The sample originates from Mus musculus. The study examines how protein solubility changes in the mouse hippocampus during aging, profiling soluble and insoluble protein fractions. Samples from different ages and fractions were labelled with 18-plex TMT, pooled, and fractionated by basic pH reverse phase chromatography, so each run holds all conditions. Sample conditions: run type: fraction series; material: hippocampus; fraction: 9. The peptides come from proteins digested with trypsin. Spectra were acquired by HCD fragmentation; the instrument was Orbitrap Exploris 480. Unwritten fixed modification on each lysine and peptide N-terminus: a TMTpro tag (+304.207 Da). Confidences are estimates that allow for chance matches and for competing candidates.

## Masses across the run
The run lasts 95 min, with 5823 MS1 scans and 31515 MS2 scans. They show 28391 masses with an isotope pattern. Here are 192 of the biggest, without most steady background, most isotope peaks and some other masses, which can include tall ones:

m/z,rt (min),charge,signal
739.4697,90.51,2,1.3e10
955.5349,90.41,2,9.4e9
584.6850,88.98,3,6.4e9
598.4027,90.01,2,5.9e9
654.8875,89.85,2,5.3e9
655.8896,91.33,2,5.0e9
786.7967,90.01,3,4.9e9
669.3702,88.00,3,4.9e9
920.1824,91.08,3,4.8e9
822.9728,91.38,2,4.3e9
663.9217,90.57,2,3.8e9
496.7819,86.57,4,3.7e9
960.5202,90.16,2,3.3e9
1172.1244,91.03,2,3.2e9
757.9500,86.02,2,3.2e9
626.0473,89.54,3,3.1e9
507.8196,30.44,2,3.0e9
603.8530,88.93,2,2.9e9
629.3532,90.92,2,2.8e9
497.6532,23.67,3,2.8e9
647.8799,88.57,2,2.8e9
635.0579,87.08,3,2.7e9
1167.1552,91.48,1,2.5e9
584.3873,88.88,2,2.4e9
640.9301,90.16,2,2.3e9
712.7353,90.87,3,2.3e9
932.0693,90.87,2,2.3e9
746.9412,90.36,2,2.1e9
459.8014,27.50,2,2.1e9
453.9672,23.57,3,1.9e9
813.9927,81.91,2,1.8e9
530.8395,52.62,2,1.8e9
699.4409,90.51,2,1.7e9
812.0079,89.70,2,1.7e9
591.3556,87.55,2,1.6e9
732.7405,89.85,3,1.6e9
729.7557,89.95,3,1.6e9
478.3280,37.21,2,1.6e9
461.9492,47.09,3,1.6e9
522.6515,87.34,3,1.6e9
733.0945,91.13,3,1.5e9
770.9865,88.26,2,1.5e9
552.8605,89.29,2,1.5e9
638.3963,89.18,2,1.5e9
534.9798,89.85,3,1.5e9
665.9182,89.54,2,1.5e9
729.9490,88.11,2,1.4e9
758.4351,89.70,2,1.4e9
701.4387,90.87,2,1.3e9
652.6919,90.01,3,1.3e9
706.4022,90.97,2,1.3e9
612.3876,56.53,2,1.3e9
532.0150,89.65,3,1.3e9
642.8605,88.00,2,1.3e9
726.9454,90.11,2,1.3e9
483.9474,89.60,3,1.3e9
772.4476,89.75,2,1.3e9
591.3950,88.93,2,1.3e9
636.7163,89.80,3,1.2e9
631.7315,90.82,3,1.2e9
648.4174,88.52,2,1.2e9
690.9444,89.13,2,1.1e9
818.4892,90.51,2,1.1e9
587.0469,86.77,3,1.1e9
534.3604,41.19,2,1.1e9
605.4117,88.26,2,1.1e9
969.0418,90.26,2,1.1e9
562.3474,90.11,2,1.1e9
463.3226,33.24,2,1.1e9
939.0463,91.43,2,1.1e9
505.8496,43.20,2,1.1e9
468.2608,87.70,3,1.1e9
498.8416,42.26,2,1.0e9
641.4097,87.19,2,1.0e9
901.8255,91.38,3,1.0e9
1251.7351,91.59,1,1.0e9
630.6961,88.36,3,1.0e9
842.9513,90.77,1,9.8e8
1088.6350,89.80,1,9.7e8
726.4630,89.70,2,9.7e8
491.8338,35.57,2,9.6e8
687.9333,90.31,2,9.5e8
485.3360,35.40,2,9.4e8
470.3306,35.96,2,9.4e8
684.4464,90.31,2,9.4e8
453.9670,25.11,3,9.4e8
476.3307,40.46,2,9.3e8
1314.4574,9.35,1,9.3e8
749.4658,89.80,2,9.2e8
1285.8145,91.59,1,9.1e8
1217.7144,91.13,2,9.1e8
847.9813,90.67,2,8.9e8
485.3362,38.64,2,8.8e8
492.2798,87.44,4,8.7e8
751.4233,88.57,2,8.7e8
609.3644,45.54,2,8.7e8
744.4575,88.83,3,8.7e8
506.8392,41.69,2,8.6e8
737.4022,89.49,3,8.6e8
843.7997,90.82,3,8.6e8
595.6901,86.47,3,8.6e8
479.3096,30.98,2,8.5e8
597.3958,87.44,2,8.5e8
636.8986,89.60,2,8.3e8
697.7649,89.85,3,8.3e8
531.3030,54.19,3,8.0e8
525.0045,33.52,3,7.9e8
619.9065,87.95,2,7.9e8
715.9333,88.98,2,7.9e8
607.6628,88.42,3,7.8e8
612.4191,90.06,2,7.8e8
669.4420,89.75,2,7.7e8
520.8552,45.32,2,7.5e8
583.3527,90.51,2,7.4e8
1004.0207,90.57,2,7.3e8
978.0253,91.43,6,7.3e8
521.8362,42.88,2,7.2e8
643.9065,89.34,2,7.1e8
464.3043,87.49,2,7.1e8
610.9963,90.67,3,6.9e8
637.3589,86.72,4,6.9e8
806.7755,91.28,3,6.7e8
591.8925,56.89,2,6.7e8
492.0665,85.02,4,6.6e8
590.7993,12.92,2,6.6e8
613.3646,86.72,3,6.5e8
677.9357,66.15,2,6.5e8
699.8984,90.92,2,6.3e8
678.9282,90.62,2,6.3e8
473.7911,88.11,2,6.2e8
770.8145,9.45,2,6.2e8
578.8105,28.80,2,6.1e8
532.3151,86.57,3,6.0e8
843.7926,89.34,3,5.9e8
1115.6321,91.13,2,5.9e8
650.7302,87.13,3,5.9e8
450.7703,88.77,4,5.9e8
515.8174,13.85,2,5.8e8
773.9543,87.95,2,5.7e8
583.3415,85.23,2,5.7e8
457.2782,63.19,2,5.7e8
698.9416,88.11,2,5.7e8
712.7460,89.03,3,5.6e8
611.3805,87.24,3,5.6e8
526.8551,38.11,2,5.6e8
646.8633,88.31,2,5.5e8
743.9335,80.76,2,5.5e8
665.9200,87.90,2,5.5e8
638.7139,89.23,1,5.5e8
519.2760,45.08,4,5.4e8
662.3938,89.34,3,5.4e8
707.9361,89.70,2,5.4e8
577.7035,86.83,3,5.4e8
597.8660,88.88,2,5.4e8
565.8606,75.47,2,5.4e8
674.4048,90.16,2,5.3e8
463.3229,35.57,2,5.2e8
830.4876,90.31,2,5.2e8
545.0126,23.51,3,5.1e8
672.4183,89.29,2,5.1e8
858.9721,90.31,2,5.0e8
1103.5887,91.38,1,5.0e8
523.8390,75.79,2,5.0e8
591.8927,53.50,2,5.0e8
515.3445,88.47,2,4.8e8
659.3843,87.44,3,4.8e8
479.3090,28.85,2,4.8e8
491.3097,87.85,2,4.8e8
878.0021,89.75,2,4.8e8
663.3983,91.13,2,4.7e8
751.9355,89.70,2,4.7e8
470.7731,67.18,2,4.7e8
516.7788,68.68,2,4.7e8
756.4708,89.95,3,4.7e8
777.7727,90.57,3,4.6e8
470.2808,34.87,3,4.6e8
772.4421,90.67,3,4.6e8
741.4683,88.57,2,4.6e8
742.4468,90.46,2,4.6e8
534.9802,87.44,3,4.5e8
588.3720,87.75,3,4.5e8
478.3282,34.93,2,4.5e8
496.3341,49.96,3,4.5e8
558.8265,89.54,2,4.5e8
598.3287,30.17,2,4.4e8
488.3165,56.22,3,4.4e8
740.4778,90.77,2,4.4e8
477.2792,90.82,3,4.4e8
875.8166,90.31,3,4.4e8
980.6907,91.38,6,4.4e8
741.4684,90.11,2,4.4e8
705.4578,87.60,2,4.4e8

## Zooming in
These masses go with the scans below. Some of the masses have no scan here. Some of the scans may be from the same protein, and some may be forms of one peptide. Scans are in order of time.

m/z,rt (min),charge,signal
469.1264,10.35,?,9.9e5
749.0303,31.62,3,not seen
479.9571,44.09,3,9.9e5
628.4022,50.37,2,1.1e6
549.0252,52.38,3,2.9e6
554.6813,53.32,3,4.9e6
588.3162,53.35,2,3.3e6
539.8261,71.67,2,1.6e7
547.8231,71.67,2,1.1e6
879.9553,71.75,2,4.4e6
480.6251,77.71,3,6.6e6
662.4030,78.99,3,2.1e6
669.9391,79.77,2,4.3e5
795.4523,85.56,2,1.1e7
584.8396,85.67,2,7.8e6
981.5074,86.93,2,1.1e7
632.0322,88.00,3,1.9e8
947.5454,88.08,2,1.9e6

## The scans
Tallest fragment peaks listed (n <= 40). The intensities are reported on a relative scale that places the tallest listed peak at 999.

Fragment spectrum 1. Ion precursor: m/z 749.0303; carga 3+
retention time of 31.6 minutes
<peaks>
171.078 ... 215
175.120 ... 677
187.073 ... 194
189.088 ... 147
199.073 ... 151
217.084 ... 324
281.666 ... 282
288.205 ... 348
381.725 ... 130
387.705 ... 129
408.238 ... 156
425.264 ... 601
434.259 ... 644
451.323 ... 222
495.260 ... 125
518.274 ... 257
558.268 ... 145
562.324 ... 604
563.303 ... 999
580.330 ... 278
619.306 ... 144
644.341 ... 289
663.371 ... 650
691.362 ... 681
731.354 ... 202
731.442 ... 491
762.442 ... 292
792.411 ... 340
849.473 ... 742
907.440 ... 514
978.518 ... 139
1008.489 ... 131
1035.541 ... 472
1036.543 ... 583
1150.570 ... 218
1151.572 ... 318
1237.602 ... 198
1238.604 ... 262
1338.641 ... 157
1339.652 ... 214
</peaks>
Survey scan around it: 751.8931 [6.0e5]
Peptide: EEQTDTSDGESVTHHIR [0.99]
From: Guanine nucleotide-binding protein-like 1 (Gnl1, P36916)
Fragment annotation: 563.30 -> b2, 849.47 -> y7, 691.36 -> b3, 175.12 -> y1, 663.37 -> y5, 434.26 -> b1, 562.32 -> y4, 425.26 -> y3, 1036.54 -> y9 M+1, 907.44 -> b5, 1035.54 -> y9, 288.21 -> y2, 792.41 -> b4, 217.08 -> internal TD, 762.44 -> y6, 281.67 -> y4^2, 1238.60 -> y11 M+1, 518.27 -> y9^2, 1150.57 -> y10, 171.08 -> internal TS-H2O, 1339.65 -> y12 M+1, 1237.60 -> y11, 187.07 -> internal GE, 1338.64 -> y12, 408.24 -> y3-NH3, 199.07 -> internal TD-H2O, 189.09 -> internal TS, 619.31 -> y11^2, 978.52 -> y8, 1008.49 -> b6, 381.73 -> y6^2

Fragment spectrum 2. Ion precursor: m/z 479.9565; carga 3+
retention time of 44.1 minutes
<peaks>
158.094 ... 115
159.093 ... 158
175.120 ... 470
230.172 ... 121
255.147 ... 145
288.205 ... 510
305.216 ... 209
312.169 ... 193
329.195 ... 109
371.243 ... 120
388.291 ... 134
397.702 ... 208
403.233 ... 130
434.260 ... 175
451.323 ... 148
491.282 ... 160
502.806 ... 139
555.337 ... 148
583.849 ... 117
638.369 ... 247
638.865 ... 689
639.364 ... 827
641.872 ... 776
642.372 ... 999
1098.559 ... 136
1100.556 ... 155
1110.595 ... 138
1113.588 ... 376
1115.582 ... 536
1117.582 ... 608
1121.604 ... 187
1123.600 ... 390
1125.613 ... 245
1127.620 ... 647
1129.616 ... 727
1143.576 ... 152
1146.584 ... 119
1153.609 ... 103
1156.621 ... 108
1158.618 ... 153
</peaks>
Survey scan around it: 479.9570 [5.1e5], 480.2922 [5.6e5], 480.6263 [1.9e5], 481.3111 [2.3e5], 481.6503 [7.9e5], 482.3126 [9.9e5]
Peptide: EGWKGPR [0.98]
From: DAZ-associated protein 1 (Dazap1, Q3U878)
Fragment annotation: 175.12 -> y1, 305.22 -> cleaved tag, 312.17 -> y3-NH3, 434.26 -> b1, 491.28 -> b2, 159.09 -> W immonium, 555.34 -> b4^2, 255.15 -> y2-NH3, 502.81 -> y6^2, 583.85 -> b5^2, 158.09 -> y1-NH3, 329.20 -> y3

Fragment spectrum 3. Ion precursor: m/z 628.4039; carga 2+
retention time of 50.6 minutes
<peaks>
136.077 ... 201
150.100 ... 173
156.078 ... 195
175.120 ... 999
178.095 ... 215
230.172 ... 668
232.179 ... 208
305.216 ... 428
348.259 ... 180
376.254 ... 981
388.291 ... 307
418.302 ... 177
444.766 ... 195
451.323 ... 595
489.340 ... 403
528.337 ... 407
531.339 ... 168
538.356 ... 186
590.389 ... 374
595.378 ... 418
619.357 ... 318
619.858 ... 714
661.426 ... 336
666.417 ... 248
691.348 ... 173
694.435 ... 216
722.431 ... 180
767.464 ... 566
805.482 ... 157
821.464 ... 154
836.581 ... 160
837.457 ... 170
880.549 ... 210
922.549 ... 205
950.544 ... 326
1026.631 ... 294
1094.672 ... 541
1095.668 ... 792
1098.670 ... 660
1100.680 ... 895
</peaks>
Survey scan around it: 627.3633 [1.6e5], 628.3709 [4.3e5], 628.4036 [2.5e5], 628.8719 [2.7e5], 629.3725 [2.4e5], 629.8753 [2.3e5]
Peptide: AITAGSK [0.99]
From: Endonuclease G, mitochondrial (Endog, O08600)
Fragment annotation: 376.25 -> b1, 451.32 -> y1, 767.46 -> y5, 305.22 -> cleaved tag, 595.38 -> y3, 489.34 -> b2, 590.39 -> b3, 661.43 -> b4, 666.42 -> y4, 880.55 -> y6, 538.36 -> y2, 348.26 -> a1, 805.48 -> b6

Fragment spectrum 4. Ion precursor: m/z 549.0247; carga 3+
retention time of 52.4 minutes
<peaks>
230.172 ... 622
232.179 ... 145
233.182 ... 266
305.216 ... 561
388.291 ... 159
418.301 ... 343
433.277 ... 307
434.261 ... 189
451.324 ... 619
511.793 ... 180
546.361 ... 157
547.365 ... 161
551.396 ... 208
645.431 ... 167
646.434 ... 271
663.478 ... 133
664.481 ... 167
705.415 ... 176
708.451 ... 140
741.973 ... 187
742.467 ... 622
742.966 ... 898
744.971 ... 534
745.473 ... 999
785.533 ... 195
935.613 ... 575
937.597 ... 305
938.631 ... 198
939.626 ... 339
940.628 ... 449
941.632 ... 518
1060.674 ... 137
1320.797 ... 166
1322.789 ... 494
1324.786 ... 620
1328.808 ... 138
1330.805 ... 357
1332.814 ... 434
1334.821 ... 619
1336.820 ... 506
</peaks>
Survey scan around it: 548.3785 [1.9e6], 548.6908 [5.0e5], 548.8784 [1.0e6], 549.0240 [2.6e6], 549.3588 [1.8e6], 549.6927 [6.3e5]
Peptide: EGTIGKK [0.35]; else ETGIKGK [0.30]; else ETGGKLK [0.15]
The evidence is split between these peptides.
From: Potassium/sodium hyperpolarization-activated cyclic nucleotide-gated channel 2 (Hcn2, O88703) (or a close relative), if the peptide is right
Fragment annotation (top candidate): 451.32 -> y1, 305.22 -> cleaved tag, 941.63 -> y3 M+1, 940.63 -> y3, 434.26 -> b1, 705.42 -> b4

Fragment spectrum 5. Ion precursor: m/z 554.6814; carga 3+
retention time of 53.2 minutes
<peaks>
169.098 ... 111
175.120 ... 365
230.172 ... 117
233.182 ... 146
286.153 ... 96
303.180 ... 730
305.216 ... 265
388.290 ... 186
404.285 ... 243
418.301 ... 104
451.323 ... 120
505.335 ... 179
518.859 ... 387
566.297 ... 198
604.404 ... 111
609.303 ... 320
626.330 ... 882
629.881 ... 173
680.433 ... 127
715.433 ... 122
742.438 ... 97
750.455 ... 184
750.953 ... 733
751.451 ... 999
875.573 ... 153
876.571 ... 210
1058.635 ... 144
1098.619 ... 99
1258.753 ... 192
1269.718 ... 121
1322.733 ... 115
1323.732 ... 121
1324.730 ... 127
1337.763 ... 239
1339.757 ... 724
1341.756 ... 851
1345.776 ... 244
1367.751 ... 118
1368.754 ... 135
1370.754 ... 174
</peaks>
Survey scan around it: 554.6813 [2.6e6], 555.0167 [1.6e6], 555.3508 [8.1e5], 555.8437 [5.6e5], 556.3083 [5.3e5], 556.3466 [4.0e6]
Peptide: VTVKPPEQR [0.99]
From: Pleckstrin homology domain-containing family A member 7 (Plekha7, Q3UIL6)
Fragment annotation: 626.33 -> y5, 303.18 -> y2, 518.86 -> b4^2, 175.12 -> y1, 609.30 -> y5-NH3, 305.22 -> cleaved tag, 404.29 -> b1, 1258.75 -> y8, 505.34 -> b2, 629.88 -> y8^2, 1058.64 -> y6, 680.43 -> b7^2, 604.40 -> b3, 286.15 -> y2-NH3

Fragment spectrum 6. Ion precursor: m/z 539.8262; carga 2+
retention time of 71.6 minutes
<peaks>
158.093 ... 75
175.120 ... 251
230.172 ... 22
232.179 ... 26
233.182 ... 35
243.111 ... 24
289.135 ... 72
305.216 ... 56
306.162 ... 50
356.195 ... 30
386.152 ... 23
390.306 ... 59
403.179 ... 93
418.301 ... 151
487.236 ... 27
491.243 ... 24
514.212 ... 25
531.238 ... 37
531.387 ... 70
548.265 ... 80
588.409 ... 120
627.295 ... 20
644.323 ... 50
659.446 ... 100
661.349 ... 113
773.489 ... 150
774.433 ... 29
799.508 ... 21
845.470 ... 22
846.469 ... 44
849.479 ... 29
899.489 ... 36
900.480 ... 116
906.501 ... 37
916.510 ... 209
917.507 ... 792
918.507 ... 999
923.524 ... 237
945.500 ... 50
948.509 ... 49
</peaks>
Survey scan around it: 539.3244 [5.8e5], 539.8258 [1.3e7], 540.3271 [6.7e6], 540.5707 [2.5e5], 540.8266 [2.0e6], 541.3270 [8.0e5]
Peptide: IIGANMR [0.99]
From: Unconventional myosin-Va (Myo5a, Q99104) (or a close relative)
Fragment annotation: 175.12 -> y1, 418.30 -> b1, 773.49 -> b5, 588.41 -> b3, 661.35 -> y6, 659.45 -> b4, 403.18 -> y3-NH3, 548.27 -> y5, 158.09 -> y1-NH3, 289.14 -> y2-NH3, 531.39 -> b2, 390.31 -> a1, 305.22 -> cleaved tag, 644.32 -> y6-NH3, 306.16 -> y2, 531.24 -> y5-NH3, 356.20 -> internal IGAN, 491.24 -> y4, 243.11 -> internal GAN

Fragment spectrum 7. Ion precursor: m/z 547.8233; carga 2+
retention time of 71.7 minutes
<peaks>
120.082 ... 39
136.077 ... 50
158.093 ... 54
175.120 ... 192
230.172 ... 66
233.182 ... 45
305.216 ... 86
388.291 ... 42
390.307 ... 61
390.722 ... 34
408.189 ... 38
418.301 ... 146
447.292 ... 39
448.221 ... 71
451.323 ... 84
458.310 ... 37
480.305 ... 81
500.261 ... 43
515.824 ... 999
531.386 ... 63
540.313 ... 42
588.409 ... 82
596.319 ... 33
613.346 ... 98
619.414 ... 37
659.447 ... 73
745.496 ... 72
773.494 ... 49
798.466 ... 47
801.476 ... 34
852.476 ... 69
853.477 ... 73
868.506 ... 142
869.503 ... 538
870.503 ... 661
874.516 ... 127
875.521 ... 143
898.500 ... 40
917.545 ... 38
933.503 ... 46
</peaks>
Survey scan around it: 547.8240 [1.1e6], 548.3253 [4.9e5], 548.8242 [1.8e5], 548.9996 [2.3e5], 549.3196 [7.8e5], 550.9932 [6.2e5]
Against scan 6, the neutral mass is about 15.99 Da heavier. The peaks in common include that scan's b1, b2, b3, b4, b5 and y1.
Peptide: IIGANM[Oxidation]R [0.99]
From: Unconventional myosin-Va (Myo5a, Q99104) (or a close relative)
Fragment annotation: 515.82 -> parent-CH4SO^2, 175.12 -> y1, 418.30 -> b1, 613.35 -> y6-CH4SO, 305.22 -> cleaved tag, 588.41 -> b3, 659.45 -> b4, 745.50 -> a5, 531.39 -> b2, 390.31 -> a1, 158.09 -> y1-NH3, 773.49 -> b5, 500.26 -> y5-CH4SO

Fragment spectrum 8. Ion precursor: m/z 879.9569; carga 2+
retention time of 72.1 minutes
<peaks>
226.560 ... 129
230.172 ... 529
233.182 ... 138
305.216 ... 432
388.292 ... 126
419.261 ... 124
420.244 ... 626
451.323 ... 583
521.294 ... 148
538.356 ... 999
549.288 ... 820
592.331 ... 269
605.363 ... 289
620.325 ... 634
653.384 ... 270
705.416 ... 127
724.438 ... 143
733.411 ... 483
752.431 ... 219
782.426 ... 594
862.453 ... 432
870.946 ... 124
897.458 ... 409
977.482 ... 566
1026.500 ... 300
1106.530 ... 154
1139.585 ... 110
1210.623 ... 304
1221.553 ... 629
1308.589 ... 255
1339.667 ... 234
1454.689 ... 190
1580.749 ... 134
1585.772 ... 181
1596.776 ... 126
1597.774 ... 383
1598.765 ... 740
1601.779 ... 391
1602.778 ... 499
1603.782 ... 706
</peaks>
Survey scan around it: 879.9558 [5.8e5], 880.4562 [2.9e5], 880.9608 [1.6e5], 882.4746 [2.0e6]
Peptide: DEALEDEDSK [0.99]
From: Eukaryotic translation initiation factor 2 subunit 2 (Eif2s2, Q99L45)
Fragment annotation: 538.36 -> y2, 549.29 -> b2, 620.33 -> b3, 1221.55 -> b8, 420.24 -> b1, 782.43 -> y4, 451.32 -> y1, 977.48 -> b6, 733.41 -> b4, 305.22 -> cleaved tag, 862.45 -> b5, 897.46 -> y5, 1210.62 -> y8, 1026.50 -> y6, 653.38 -> y3, 592.33 -> a3, 1308.59 -> b9, 1339.67 -> y9, 1106.53 -> b7, 521.29 -> a2, 705.42 -> a4, 870.95 -> parent-H2O^2, 1139.59 -> y7

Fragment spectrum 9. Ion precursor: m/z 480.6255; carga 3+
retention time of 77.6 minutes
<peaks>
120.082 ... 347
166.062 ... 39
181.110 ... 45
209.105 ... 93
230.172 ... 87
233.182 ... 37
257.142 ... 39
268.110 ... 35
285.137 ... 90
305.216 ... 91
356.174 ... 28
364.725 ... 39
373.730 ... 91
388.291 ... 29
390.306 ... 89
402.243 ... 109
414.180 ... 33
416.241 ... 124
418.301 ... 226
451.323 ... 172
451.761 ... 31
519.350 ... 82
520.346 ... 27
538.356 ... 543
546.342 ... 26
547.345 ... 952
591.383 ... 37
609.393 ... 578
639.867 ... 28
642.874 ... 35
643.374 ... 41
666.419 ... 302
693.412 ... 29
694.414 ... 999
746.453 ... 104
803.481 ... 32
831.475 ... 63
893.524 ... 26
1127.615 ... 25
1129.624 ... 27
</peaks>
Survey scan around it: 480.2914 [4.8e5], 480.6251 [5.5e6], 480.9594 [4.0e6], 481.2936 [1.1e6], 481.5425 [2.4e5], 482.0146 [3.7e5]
Peptide: LEFHASK [0.99]
From: Rho family-interacting cell polarization regulator 1 (Ripor1, Q68FE6)
Fragment annotation: 694.41 -> b3, 547.35 -> b2, 609.39 -> y3, 538.36 -> y2, 120.08 -> F immonium, 666.42 -> a3, 418.30 -> b1, 451.32 -> y1, 416.24 -> b4^2, 746.45 -> y4, 209.11 -> internal HA, 305.22 -> cleaved tag, 373.73 -> y4^2, 285.14 -> internal FH, 390.31 -> a1, 519.35 -> a2, 831.48 -> b4, 181.11 -> internal HA-CO, 364.73 -> y4-H2O^2, 257.14 -> internal FH-CO, 591.38 -> y3-H2O, 414.18 -> internal EFH, 803.48 -> a4, 451.76 -> b5^2, 356.17 -> internal FHA, 520.35 -> y2-H2O, 893.52 -> y5

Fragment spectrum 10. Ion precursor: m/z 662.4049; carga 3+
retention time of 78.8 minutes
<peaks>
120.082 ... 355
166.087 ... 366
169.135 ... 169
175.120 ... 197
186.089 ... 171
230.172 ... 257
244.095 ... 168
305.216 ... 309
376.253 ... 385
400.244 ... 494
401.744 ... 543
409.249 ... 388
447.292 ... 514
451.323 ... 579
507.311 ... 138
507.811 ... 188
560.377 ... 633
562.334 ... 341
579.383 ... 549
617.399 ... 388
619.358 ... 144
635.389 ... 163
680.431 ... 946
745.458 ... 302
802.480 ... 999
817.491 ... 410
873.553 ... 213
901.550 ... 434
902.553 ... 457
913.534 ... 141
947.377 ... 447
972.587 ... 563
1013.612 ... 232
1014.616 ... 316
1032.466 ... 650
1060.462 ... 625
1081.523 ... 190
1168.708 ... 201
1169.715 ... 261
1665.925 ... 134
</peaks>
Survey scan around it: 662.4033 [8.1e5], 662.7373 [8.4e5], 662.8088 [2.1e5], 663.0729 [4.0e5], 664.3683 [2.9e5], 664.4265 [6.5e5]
Peptide: AALGQGVAPVHTQK [0.99]
From: Treacle protein (Tcof1, O08784)
Fragment annotation: 802.48 -> b6, 680.43 -> y3, 560.38 -> b3, 451.32 -> y1, 972.59 -> b8, 579.38 -> y2, 447.29 -> b2, 400.24 -> y4-H2O^2, 902.55 -> b7 M+1, 901.55 -> b7, 817.49 -> y4, 409.25 -> y4^2, 617.40 -> b4, 376.25 -> b1, 305.22 -> cleaved tag, 745.46 -> b5, 1169.72 -> b10 M+1, 1013.61 -> y6, 873.55 -> a7, 1168.71 -> b10, 186.09 -> internal GQ, 507.31 -> y6^2

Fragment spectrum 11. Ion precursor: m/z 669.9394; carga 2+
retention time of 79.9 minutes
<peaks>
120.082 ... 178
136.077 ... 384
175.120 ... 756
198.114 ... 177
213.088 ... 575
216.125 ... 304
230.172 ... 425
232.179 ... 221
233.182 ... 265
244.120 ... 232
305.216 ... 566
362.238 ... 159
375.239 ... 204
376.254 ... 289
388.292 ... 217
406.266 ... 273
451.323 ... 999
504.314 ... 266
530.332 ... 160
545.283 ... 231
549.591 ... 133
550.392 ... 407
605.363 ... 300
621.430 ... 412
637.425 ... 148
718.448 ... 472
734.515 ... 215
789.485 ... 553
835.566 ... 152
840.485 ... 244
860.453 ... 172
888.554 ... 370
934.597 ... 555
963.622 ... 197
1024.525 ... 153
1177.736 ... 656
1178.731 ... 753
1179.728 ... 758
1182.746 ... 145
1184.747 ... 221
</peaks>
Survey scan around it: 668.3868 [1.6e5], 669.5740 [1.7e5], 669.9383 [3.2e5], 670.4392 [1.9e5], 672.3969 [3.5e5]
Peptide: AQTLAVK [0.50]; else AQTIAVK [0.50]
The I/L forms fit the peaks equally well.
From: Polyhomeotic-like protein 1 (Phc1, Q64028) (or a close relative)
Fragment annotation (top candidate): 451.32 -> y1, 305.22 -> cleaved tag, 789.49 -> b5, 718.45 -> b4, 621.43 -> y3, 550.39 -> y2, 888.55 -> b6, 605.36 -> b3, 376.25 -> b1, 504.31 -> b2, 734.52 -> y4, 963.62 -> y6, 835.57 -> y5

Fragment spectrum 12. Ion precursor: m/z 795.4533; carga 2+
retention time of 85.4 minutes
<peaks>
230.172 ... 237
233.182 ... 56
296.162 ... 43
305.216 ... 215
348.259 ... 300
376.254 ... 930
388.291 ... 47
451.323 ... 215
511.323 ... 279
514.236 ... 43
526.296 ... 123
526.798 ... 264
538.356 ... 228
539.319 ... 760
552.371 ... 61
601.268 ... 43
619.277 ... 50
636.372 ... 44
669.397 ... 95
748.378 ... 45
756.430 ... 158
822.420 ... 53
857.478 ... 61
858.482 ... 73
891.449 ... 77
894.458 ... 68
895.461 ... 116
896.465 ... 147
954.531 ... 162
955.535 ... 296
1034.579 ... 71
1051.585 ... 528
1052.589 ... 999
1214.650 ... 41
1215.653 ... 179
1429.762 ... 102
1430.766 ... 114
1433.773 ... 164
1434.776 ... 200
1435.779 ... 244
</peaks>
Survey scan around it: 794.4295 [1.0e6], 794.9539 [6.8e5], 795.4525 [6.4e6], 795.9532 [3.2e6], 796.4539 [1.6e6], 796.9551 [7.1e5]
Peptide: AYPPTSMSK [0.99]
From: NAD(P)H-hydrate epimerase (Naxe, Q8K4Z3)
Fragment annotation: 376.25 -> b1, 539.32 -> b2, 1051.59 -> y7, 348.26 -> a1, 511.32 -> a2, 538.36 -> y2, 305.22 -> cleaved tag, 451.32 -> y1, 954.53 -> y6, 756.43 -> y4, 526.30 -> y7^2, 669.40 -> y3, 857.48 -> y5, 636.37 -> b3, 296.16 -> internal PPT, 514.24 -> internal PPTSM, 601.27 -> internal PPTSMS, 1214.65 -> y8

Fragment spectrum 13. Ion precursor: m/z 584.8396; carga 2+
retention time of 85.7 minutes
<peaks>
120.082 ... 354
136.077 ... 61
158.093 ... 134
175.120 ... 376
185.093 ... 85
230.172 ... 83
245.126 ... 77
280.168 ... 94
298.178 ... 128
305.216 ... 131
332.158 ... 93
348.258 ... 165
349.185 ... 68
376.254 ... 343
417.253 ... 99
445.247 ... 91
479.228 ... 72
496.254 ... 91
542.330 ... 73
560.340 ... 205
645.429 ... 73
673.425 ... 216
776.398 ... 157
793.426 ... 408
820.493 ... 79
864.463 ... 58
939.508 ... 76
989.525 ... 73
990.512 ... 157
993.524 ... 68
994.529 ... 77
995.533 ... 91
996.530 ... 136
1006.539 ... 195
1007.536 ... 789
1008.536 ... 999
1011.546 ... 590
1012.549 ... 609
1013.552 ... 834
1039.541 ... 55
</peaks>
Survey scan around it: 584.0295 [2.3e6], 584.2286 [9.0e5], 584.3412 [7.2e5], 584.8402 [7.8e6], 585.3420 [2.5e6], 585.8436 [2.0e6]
Peptide: APSLFSSR [0.99]
From: Diacylglycerol kinase epsilon (Dgke, Q9R1C6)
Fragment annotation: 793.43 -> y7, 175.12 -> y1, 120.08 -> F immonium, 376.25 -> b1, 673.43 -> b4, 560.34 -> b3, 348.26 -> a1, 776.40 -> y7-NH3, 158.09 -> y1-NH3, 305.22 -> cleaved tag, 298.18 -> internal PSL, 280.17 -> internal PSL-H2O, 332.16 -> y3-NH3, 445.25 -> internal PSLF, 496.25 -> y4, 820.49 -> b5, 245.13 -> y2-NH3, 645.43 -> a4, 542.33 -> b3-H2O, 479.23 -> y4-NH3, 349.19 -> y3

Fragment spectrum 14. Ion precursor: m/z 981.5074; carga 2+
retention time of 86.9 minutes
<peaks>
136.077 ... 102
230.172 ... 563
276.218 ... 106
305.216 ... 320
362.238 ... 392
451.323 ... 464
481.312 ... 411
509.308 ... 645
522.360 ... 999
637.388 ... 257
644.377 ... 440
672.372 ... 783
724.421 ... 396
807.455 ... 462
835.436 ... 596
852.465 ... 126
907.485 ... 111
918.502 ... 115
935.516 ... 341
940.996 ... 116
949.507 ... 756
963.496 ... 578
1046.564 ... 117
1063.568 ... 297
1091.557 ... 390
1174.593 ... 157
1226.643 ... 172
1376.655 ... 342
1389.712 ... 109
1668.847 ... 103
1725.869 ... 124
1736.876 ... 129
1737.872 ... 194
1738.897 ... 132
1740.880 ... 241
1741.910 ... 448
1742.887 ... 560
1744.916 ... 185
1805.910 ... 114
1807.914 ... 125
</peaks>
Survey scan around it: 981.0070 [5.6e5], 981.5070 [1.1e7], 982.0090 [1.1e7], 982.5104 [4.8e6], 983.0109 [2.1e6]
Peptide: GFYYQQM[Oxidation]SDAK [0.99]
From: Solute carrier family 7 member 14 (Slc7a14, Q8BXR1)
Fragment annotation: 522.36 -> y2, 672.37 -> b3, 949.51 -> parent-CH4SO^2, 509.31 -> b2, 835.44 -> b4, 963.50 -> b5, 451.32 -> y1, 807.46 -> y5-CH4SO, 644.38 -> a3, 481.31 -> a2, 724.42 -> y4, 362.24 -> b1, 1091.56 -> b6, 1376.66 -> b9-CH4SO, 935.52 -> y6-CH4SO, 305.22 -> cleaved tag, 1063.57 -> a6, 637.39 -> y3, 1226.64 -> y8-CH4SO, 1174.59 -> b7-CH4SO, 1389.71 -> y9-CH4SO, 136.08 -> Y immonium

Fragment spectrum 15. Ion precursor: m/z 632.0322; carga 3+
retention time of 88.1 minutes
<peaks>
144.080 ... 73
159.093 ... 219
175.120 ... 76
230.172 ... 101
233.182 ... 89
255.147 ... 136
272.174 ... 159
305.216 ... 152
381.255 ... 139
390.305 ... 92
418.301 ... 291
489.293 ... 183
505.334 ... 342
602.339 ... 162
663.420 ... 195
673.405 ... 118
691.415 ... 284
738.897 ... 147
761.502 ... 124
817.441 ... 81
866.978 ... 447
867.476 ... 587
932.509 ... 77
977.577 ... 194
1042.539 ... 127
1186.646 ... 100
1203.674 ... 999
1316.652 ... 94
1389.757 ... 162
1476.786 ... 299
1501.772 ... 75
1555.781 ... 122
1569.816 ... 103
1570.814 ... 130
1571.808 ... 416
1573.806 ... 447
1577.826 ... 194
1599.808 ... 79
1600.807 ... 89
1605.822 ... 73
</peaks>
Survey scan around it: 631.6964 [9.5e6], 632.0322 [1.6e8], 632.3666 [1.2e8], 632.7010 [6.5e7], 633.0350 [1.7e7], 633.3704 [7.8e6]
Peptide: LSWPESEGKPR [0.99]
From: Arf-GAP with GTPase, ANK repeat and PH domain-containing protein 2 (Agap2, Q3UHD9)
Fragment annotation: 1203.67 -> y8, 505.33 -> b2, 1476.79 -> y10, 418.30 -> b1, 691.42 -> b3, 159.09 -> W immonium, 663.42 -> a3, 977.58 -> y6, 489.29 -> y6^2, 602.34 -> y8^2, 1389.76 -> y9, 272.17 -> y2, 305.22 -> cleaved tag, 738.90 -> y10^2, 381.26 -> y4^2, 255.15 -> y2-NH3, 761.50 -> y4, 673.41 -> b3-H2O, 1186.65 -> y8-NH3, 390.31 -> a1, 932.51 -> internal PESEGK, 175.12 -> y1

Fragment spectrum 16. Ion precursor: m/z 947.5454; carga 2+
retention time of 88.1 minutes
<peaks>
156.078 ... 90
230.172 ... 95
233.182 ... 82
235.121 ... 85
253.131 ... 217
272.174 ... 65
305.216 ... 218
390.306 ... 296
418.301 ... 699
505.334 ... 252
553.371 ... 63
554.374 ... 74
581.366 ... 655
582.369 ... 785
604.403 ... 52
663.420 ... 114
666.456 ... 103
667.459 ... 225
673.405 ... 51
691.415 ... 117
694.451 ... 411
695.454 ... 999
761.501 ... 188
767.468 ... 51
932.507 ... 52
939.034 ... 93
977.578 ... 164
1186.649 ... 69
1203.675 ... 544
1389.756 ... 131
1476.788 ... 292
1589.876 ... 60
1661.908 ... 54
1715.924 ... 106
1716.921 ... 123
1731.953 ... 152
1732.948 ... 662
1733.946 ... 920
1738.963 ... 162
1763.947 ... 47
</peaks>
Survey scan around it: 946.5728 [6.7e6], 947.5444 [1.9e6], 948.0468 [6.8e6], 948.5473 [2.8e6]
The same neutral mass as scan 15, at another charge and at about the same time. Shared peaks include that scan's b2, b3, y2, y4, y6, y8, y9 and y10.
Peptide: LSWPESEGKPR [0.99]
From: Arf-GAP with GTPase, ANK repeat and PH domain-containing protein 2 (Agap2, Q3UHD9)
Fragment annotation: 418.30 -> b1, 1203.68 -> y8, 390.31 -> a1, 1476.79 -> y10, 505.33 -> b2, 305.22 -> cleaved tag, 761.50 -> y4, 977.58 -> y6, 1389.76 -> y9, 691.42 -> b3, 663.42 -> a3, 939.03 -> parent-NH3^2, 1186.65 -> y8-NH3, 272.17 -> y2, 932.51 -> internal PESEGK, 673.41 -> b3-H2O

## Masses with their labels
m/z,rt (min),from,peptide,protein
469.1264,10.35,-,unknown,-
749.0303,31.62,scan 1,EEQTDTSDGESVTHHIR,Gnl1
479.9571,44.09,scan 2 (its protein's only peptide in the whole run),EGWKGPR,Dazap1 (rests on one peptide)
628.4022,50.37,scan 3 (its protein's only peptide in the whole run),AITAGSK,Endog (rests on one peptide)
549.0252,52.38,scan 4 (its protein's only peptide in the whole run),EGTIGKK (only a guess),"Hcn2 (or a close relative), if the peptide is right (rests on one peptide)"
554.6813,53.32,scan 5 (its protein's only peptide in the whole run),VTVKPPEQR,Plekha7 (rests on one peptide)
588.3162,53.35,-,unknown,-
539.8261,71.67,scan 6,IIGANMR,Myo5a (or a close relative)
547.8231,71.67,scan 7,IIGANM[Oxidation]R,Myo5a (or a close relative)
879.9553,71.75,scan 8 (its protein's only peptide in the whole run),DEALEDEDSK,Eif2s2 (rests on one peptide)
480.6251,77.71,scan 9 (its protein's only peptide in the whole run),LEFHASK,Ripor1 (rests on one peptide)
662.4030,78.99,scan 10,AALGQGVAPVHTQK,Tcof1
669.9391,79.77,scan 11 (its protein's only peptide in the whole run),AQTLAVK (I or L uncertain),Phc1 (or a close relative) (rests on one peptide)
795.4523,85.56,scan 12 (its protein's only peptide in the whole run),AYPPTSMSK,Naxe (rests on one peptide)
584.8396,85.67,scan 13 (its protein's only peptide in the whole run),APSLFSSR,Dgke (rests on one peptide)
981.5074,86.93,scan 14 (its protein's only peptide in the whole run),GFYYQQM[Oxidation]SDAK,Slc7a14 (rests on one peptide)
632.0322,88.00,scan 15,LSWPESEGKPR,Agap2
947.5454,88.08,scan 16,LSWPESEGKPR,Agap2